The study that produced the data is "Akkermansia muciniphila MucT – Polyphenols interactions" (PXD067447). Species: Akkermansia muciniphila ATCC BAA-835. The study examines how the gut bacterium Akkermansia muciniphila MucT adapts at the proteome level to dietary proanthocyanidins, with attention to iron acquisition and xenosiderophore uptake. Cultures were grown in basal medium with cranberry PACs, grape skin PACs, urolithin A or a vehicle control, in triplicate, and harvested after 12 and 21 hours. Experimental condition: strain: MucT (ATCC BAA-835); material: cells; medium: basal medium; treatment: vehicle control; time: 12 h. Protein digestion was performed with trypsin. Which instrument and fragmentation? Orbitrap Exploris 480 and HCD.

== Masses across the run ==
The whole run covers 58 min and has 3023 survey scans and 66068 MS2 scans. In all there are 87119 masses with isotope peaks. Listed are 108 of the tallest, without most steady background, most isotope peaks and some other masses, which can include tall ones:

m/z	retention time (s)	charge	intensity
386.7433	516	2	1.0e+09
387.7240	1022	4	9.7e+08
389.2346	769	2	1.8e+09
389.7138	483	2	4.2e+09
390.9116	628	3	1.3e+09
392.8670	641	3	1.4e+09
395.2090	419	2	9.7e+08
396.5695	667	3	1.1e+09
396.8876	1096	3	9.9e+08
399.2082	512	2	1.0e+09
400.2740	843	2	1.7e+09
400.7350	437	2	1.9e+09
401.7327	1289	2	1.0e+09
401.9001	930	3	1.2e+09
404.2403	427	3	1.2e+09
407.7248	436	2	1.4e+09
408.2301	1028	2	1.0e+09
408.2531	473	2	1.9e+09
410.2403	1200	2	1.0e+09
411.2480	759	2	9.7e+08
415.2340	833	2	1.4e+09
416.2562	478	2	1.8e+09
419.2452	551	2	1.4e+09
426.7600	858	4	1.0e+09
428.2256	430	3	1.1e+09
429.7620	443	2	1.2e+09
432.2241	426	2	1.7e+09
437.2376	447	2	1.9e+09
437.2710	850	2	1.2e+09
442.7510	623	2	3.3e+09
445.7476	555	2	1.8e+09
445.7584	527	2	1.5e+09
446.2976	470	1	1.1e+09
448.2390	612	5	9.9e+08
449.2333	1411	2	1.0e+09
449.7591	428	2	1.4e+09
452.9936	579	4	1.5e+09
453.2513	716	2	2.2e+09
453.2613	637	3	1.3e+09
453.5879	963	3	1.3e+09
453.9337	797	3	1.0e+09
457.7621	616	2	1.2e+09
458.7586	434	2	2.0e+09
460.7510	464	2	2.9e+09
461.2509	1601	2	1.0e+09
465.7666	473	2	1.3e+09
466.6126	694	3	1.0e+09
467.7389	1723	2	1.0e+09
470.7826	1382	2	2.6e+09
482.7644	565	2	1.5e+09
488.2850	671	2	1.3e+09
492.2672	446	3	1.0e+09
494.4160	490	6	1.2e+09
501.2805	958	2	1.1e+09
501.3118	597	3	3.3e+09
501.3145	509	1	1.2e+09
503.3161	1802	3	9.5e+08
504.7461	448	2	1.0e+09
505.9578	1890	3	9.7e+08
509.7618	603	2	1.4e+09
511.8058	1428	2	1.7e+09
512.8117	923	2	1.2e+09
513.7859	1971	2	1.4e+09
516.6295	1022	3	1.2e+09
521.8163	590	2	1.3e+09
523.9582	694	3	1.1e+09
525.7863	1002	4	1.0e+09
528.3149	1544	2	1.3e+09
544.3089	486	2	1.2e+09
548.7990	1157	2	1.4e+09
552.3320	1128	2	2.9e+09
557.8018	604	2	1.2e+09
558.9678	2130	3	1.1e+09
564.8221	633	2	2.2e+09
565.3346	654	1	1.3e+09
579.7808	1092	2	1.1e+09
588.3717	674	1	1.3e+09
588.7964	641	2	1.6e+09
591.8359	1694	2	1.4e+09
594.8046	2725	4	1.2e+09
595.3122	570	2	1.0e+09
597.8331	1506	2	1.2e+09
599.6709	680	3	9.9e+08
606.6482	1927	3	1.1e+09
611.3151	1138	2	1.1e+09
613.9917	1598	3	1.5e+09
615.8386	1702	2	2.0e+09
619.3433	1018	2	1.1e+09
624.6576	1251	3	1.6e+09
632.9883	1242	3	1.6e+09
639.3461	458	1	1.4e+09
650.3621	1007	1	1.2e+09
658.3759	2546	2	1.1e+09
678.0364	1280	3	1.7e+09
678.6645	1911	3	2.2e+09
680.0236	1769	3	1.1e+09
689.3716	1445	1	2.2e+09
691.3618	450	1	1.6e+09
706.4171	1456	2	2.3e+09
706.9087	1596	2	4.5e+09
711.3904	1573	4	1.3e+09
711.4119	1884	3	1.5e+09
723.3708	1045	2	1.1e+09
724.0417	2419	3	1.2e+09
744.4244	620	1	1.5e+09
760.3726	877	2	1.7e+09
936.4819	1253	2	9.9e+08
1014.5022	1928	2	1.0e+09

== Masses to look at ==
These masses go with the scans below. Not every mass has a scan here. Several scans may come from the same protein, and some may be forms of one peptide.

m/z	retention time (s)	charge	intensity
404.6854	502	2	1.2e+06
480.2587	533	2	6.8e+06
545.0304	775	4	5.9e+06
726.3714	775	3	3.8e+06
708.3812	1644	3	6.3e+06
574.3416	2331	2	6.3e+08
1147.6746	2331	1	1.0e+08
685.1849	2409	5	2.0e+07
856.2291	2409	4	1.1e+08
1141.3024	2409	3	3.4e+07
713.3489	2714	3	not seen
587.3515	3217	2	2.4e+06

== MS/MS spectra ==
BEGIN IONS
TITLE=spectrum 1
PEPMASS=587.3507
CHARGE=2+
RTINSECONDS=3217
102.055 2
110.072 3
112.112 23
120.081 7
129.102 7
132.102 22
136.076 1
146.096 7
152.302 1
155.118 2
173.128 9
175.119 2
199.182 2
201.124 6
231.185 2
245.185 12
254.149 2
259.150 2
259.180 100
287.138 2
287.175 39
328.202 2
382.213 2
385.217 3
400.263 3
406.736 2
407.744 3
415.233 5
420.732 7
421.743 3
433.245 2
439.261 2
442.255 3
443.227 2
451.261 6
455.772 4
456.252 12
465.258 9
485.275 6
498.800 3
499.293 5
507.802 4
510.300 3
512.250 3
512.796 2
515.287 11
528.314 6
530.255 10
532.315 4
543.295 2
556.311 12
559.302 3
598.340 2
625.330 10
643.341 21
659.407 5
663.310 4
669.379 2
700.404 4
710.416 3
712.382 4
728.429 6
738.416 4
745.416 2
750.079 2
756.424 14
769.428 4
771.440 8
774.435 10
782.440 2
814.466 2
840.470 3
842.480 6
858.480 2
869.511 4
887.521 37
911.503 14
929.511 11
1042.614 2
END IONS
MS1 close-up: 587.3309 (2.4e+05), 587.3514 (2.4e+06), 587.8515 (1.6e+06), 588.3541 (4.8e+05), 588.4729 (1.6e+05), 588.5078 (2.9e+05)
Annotation: {"120.08": "imm(F)", "132.10": "y1", "146.10": "a1", "173.13": "int(SL-CO)", "201.12": "int(SL)", "245.19": "y2", "259.18": "a2", "287.18": "b2", "400.26": "b3", "421.74": "b8 2+", "456.25": "b9-H2O 2+", "465.26": "b9 2+", "512.80": "b10-H2O 2+", "515.29": "b4", "659.41": "y7", "700.40": "b6", "756.42": "y8-H2O", "771.44": "b7", "774.44": "y8", "842.48": "b8", "869.51": "y9-H2O", "887.52": "y9", "911.50": "b9-H2O", "929.51": "b9"}
Assignment: (+26)-FLLDKGAASLL (confidence 75%) or something unlisted (confidence 25%)

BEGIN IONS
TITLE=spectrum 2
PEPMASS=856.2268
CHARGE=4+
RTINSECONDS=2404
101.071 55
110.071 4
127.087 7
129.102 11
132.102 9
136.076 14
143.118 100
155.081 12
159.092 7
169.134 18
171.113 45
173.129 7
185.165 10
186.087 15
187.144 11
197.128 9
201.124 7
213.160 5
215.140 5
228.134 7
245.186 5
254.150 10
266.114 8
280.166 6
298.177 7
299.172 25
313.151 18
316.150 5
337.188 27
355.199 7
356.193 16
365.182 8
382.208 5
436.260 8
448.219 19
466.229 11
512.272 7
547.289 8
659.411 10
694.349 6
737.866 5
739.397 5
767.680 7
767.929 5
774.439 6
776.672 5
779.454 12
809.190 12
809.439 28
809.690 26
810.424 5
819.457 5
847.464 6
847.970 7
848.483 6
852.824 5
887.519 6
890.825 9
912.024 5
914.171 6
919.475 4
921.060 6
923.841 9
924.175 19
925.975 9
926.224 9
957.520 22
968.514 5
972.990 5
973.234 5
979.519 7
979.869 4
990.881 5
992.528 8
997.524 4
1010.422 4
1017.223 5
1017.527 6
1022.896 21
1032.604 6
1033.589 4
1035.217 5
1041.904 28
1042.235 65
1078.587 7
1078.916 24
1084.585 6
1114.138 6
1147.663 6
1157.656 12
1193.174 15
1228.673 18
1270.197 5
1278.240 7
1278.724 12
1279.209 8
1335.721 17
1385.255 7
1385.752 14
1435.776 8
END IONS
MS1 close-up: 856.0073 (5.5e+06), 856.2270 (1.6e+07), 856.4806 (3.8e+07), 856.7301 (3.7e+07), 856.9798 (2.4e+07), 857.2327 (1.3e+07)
Annotation: {"101.07": "imm(Q)", "110.07": "imm(H)", "132.10": "y1", "136.08": "imm(Y)", "143.12": "a2", "171.11": "b2", "245.19": "y2", "254.15": "int(GPV)", "280.17": "int(PVT-H2O)", "298.18": "int(PVT)", "299.17": "b3", "316.15": "int(TVD)", "355.20": "int(GPVT)", "356.19": "b4", "382.21": "int(VQGP)", "512.27": "int(PVTVD)", "659.41": "y7", "774.44": "y8", "779.45": "y15 2+", "819.46": "y23 3+", "847.97": "y16 2+", "887.52": "y9", "890.83": "y25 3+", "912.02": "y17 2+", "923.84": "y26 3+", "924.18": "y26 3+ isotope", "957.52": "y27 3+", "1022.90": "y29 3+", "1032.60": "y19 2+", "1041.90": "y30 3+", "1042.24": "y30 3+ isotope", "1084.59": "y31 3+", "1114.14": "y20 2+", "1147.66": "y11", "1157.66": "y21 2+", "1193.17": "y22 2+", "1228.67": "y23 2+", "1278.24": "y24 2+", "1335.72": "y25 2+", "1385.26": "y26 2+", "1385.75": "y26 2+ isotope", "1435.78": "y27 2+"}
Assignment: AVQGPVTVDVAASYLQKHPNAKFLLDKGAASLL (confidence 99%)

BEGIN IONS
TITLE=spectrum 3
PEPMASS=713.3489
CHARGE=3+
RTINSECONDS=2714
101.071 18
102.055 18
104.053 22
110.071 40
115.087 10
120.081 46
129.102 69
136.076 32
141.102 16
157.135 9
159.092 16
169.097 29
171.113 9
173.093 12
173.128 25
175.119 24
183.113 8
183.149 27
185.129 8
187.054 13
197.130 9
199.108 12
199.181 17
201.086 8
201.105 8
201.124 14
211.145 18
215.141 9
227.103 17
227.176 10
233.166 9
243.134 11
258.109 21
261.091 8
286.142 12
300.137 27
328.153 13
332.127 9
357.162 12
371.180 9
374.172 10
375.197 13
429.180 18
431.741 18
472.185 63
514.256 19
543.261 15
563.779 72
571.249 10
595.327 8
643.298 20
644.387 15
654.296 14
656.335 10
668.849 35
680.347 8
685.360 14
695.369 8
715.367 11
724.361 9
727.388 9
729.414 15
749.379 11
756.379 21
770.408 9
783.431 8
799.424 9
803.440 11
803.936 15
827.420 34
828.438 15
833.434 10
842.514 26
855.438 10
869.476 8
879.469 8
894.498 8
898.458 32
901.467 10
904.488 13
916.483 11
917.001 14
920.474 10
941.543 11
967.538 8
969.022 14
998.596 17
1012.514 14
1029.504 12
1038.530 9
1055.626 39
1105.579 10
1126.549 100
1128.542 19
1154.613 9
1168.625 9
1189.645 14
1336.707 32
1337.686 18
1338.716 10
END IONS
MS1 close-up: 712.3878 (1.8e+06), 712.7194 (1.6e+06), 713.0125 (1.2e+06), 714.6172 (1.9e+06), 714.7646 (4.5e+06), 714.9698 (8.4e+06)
Annotation: no ion series assigned
Assignment: no confident match

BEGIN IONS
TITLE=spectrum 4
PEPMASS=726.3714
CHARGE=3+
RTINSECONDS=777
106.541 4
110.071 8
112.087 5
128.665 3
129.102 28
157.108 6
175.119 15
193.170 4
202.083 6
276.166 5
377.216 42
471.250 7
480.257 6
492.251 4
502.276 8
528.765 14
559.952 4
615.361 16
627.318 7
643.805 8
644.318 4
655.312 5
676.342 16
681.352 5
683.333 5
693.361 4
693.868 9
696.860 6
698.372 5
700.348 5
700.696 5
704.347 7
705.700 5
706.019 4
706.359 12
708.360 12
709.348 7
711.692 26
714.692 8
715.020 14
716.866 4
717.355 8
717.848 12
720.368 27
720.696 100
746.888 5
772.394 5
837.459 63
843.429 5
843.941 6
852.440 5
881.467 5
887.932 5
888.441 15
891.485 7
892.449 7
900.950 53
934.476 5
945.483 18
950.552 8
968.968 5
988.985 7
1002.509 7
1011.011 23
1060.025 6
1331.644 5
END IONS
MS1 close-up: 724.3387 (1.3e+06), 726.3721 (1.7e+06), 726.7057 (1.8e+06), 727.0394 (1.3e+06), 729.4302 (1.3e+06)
Annotation: {"112.09": "imm(R-NH3)", "157.11": "y1-H2O", "175.12": "y1", "276.17": "y2", "377.22": "y3", "471.25": "b8 2+", "492.25": "y4", "528.77": "b9 2+", "643.81": "b11 2+", "696.86": "y12 2+", "704.35": "y6-NH3", "720.37": "precursor-H2O 3+", "720.70": "precursor-NH3 3+", "843.43": "b15 2+", "887.93": "y16-H2O 2+", "888.44": "y16-NH3 2+", "891.49": "y8", "892.45": "b16-NH3 2+", "900.95": "b16 2+", "945.48": "y17 2+", "1002.51": "y9-H2O", "1011.01": "y18 2+"}
Assignment: RMPVTAERDTEGITKDTTR (confidence 99%)

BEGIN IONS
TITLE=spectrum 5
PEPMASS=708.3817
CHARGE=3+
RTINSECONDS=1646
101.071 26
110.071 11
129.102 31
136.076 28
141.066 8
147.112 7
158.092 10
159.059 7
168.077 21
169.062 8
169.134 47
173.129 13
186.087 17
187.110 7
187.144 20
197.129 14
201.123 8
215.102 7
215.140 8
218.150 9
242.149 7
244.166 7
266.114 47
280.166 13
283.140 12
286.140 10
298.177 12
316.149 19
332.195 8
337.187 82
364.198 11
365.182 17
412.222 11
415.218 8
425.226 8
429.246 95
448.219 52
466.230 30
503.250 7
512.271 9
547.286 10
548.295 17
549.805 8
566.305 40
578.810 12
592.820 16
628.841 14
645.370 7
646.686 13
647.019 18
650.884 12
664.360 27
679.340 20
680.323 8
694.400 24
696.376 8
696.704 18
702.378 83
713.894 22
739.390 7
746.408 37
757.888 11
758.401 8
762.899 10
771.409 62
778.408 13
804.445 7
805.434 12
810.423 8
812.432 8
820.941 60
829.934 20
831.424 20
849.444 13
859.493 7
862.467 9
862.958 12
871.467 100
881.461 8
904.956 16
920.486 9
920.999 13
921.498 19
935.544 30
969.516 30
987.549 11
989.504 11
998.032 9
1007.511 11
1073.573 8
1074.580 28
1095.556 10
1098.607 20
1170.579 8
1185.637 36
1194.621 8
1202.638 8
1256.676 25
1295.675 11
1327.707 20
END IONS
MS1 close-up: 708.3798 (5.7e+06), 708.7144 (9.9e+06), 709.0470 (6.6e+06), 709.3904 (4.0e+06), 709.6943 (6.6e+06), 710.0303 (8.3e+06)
Annotation: {"101.07": "a1", "110.07": "imm(H)", "129.10": "y1-H2O", "136.08": "imm(Y)", "147.11": "y1", "158.09": "a2", "168.08": "b2-H2O", "169.06": "b2-NH3", "169.13": "int(PV-CO)", "186.09": "b2", "187.11": "int(VD-CO)", "197.13": "int(PV)", "201.12": "y2-NH3", "215.10": "int(VD)", "218.15": "y2", "242.15": "int(LQ)", "266.11": "b3-NH3", "280.17": "int(PVT-H2O)", "283.14": "b3", "286.14": "int(DVA)", "298.18": "int(PVT)", "316.15": "int(TVD)", "332.20": "y3", "364.20": "b4-H2O", "365.18": "b4-NH3", "412.22": "y4-NH3", "415.22": "int(VTVD)", "429.25": "y4", "466.23": "b5-NH3", "512.27": "int(PVTVD)", "549.81": "y9 2+", "566.31": "y5", "628.84": "y11 2+", "646.69": "y18 3+", "647.02": "y18 3+ isotope", "664.36": "y12 2+", "679.34": "b7-H2O", "680.32": "b7-NH3", "694.40": "y6", "702.38": "precursor-H2O 3+", "713.89": "y13 2+", "762.90": "y14-NH3 2+", "771.41": "y14 2+", "778.41": "b8-H2O", "805.43": "y7-NH3", "812.43": "y15-NH3 2+", "820.94": "y15 2+", "849.44": "b9-H2O", "862.47": "y16-H2O 2+", "862.96": "y16-NH3 2+", "871.47": "y16 2+", "920.49": "b10-H2O", "921.00": "y17 2+", "921.50": "y17 2+ isotope", "935.54": "y8", "998.03": "y19 2+", "1007.51": "b11-H2O", "1098.61": "y9", "1170.58": "b12-H2O", "1185.64": "y10", "1256.68": "y11", "1327.71": "y12"}
Assignment: QGPVTVDVAASYLQKHPNAK (confidence 99%)

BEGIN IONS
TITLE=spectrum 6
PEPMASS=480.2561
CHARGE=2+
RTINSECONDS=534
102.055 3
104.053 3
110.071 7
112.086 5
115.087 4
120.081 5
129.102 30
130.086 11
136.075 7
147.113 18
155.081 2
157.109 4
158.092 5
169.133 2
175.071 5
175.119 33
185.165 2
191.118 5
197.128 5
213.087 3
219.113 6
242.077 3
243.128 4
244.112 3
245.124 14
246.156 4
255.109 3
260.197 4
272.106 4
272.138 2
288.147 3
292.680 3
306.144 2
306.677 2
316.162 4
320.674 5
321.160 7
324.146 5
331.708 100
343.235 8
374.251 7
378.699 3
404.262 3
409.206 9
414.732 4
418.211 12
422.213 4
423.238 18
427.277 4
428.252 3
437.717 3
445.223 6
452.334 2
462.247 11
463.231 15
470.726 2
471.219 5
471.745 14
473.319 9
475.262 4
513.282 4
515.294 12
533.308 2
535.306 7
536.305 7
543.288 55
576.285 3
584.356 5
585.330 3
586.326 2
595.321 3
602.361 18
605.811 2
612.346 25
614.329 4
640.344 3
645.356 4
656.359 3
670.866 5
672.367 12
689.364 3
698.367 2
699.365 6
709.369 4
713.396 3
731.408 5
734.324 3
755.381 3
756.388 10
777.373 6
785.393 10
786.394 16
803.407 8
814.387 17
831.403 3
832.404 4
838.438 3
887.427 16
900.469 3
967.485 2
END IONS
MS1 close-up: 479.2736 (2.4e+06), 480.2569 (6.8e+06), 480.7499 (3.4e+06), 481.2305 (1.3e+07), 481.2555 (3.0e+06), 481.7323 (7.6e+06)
Annotation: {"102.06": "imm(E)", "104.05": "imm(M)", "112.09": "imm(R-NH3)", "157.11": "y1-H2O", "158.09": "y1-NH3", "175.12": "y1", "288.15": "b2", "471.75": "precursor-NH3 2+", "656.36": "b6", "672.37": "y6", "785.39": "b7", "803.41": "y7"}
Assignment: RMPVTAER (confidence 90%)

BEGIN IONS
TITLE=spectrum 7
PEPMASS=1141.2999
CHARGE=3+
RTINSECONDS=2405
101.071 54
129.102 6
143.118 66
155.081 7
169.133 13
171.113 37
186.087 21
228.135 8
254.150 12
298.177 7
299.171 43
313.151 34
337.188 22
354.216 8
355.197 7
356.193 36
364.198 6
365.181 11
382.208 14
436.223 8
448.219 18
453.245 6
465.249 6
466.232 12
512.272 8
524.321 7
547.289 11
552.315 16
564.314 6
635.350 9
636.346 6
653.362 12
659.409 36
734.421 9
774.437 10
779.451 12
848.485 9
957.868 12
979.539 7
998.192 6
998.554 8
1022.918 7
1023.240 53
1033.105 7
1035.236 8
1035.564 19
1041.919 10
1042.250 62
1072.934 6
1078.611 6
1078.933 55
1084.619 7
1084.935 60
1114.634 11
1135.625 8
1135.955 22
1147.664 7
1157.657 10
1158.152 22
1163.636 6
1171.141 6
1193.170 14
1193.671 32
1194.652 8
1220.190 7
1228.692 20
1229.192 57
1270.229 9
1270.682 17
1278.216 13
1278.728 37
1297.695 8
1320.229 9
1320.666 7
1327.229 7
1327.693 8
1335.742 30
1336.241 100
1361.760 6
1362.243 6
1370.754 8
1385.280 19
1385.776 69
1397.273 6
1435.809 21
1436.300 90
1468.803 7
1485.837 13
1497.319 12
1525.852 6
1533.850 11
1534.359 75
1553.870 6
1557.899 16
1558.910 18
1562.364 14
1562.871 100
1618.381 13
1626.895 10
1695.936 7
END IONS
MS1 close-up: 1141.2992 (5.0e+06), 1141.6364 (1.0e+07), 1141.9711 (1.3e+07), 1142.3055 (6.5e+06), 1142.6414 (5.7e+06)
Same neutral mass as scan 2, in a different charge state and at about the same time. Recurring here: that scan's y11, y15 2+, y21 2+, y22 2+, y23 2+, y24 2+, y25 2+ and y26 2+.
Annotation: {"101.07": "imm(Q)", "143.12": "a2", "171.11": "b2", "254.15": "int(GPV)", "298.18": "int(PVT)", "299.17": "b3", "355.20": "int(GPVT)", "356.19": "b4", "382.21": "int(VQGP)", "436.22": "b5-NH3", "453.25": "b5", "512.27": "int(PVTVD)", "524.32": "a6", "552.32": "b6", "635.35": "b7-H2O", "653.36": "b7", "659.41": "y7", "734.42": "b8-H2O", "774.44": "y8", "779.45": "y15 2+", "1135.63": "precursor-NH3 3+", "1135.96": "precursor-NH3 3+ isotope", "1147.66": "y11", "1157.66": "y21 2+", "1158.15": "y21 2+ isotope", "1193.17": "y22 2+", "1193.67": "y22 2+ isotope", "1228.69": "y23 2+", "1229.19": "y23 2+ isotope", "1278.22": "y24 2+", "1278.73": "y24 2+ isotope", "1327.23": "y25-NH3 2+", "1335.74": "y25 2+", "1385.28": "y26 2+", "1435.81": "y27 2+", "1533.85": "y29 2+", "1557.90": "y15", "1558.91": "y15 isotope", "1562.36": "y30 2+"}
Assignment: AVQGPVTVDVAASYLQKHPNAKFLLDKGAASLL (confidence 90%)

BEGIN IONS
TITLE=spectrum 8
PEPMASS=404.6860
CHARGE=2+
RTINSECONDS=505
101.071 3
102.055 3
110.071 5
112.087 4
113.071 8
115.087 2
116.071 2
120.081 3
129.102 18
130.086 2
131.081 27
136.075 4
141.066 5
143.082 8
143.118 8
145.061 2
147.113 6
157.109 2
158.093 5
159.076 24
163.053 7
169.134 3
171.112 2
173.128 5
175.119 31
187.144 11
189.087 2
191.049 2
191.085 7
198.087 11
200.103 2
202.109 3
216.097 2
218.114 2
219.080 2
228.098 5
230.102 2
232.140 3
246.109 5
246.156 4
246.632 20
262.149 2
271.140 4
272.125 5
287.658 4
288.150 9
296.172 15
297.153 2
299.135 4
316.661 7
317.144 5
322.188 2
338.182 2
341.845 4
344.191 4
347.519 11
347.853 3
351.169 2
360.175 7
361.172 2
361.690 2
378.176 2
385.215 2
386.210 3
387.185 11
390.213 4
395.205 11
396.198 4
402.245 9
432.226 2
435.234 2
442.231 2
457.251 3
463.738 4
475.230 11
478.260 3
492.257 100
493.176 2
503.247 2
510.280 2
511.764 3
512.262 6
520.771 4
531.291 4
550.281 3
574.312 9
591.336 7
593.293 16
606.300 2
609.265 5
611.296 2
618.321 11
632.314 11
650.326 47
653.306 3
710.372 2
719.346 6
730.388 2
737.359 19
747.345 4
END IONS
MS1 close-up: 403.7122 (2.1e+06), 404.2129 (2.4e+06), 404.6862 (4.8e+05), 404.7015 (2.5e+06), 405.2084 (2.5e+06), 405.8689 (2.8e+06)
Annotation: {"102.06": "imm(E)", "112.09": "imm(R-NH3)", "157.11": "y1-H2O", "158.09": "y1-NH3", "163.05": "a2", "175.12": "y1", "191.05": "b2", "361.17": "y7 2+", "385.22": "y4-NH3", "402.25": "y4", "531.29": "y5", "618.32": "y6"}
Assignment: SCSEGGIR (confidence 90%)

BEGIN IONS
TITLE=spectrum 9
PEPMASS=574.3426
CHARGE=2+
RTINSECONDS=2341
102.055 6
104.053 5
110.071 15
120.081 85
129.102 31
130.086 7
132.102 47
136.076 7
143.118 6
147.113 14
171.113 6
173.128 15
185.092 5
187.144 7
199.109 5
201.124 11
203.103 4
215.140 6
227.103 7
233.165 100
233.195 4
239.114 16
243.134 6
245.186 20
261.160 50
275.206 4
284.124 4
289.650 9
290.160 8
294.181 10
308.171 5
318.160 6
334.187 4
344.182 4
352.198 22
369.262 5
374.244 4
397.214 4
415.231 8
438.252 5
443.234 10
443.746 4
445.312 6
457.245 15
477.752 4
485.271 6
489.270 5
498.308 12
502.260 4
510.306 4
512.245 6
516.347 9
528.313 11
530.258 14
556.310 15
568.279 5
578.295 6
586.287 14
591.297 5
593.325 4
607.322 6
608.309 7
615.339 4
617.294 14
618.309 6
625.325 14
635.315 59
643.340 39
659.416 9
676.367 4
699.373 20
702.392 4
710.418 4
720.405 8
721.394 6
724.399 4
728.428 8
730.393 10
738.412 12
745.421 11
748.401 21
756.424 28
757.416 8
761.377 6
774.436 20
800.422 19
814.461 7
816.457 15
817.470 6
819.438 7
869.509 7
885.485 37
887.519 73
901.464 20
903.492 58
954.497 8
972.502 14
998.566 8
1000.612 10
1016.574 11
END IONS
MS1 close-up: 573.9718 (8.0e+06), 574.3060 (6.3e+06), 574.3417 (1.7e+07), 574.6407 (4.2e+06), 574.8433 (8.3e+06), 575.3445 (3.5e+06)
Against scan 2, the neutral mass is about 2274.21 Da lighter. Shared peaks include that scan's y1, y2, y7, y8 and y9.
Annotation: {"120.08": "imm(F)", "132.10": "y1", "173.13": "int(SL-CO)", "201.12": "int(SL)", "233.17": "a2", "245.19": "y2", "261.16": "b2", "374.24": "b3", "489.27": "b4", "659.42": "y7", "745.42": "b7", "756.42": "y8-H2O", "757.42": "y8-NH3", "774.44": "y8", "816.46": "b8", "869.51": "y9-H2O", "885.49": "b9-H2O", "887.52": "y9", "903.49": "b9", "998.57": "b10-H2O", "1000.61": "y10", "1016.57": "b10"}
Assignment: FLLDKGAASLL (confidence 99%)
Another precursor seems to contribute: HTLPEGLATTLEYFK/3 at m/z 573.97, with y1 147.11, b2 239.11, y2 294.18, b3 352.20, y3 457.25, b5 578.30, y4 586.29, b6 635.32, y5 699.37, b7 748.40, y6 800.42, b8 819.44, y7 901.46, y8 972.50

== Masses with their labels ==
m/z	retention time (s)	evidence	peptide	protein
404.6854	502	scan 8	SCSEGGIR	4Fe-4S ferredoxin iron-sulfur binding domain protein (B2UQQ9)
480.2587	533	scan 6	RMPVTAER	4Fe-4S ferredoxin iron-sulfur binding domain protein (B2UQQ9)
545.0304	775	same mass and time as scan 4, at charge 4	RMPVTAERDTEGITKDTTR	4Fe-4S ferredoxin iron-sulfur binding domain protein (B2UQQ9)
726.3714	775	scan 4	RMPVTAERDTEGITKDTTR	4Fe-4S ferredoxin iron-sulfur binding domain protein (B2UQQ9)
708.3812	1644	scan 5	QGPVTVDVAASYLQKHPNAK	nagB
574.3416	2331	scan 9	FLLDKGAASLL	nagB
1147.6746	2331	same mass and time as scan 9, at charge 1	FLLDKGAASLL	nagB
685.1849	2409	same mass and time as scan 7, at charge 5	AVQGPVTVDVAASYLQKHPNAKFLLDKGAASLL	nagB
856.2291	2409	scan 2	AVQGPVTVDVAASYLQKHPNAKFLLDKGAASLL	nagB
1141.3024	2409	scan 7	AVQGPVTVDVAASYLQKHPNAKFLLDKGAASLL	nagB
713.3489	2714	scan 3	unknown	-
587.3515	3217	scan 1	(+26)-FLLDKGAASLL (uncertain)	nagB, if the peptide is right

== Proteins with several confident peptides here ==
- Scans 2, 5, 7 and 9: 3 peptides of Glucosamine-6-phosphate deaminase (nagB, B2UN29). These scans cover residues 271-303 of its 303 residues. Scan 1 may belong here too.
- Scans 4, 6 and 8: 3 peptides of 4Fe-4S ferredoxin iron-sulfur binding domain protein (Amuc_0962, B2UQQ9). These scans cover residues 289-296 and 439-457 of its 588 residues.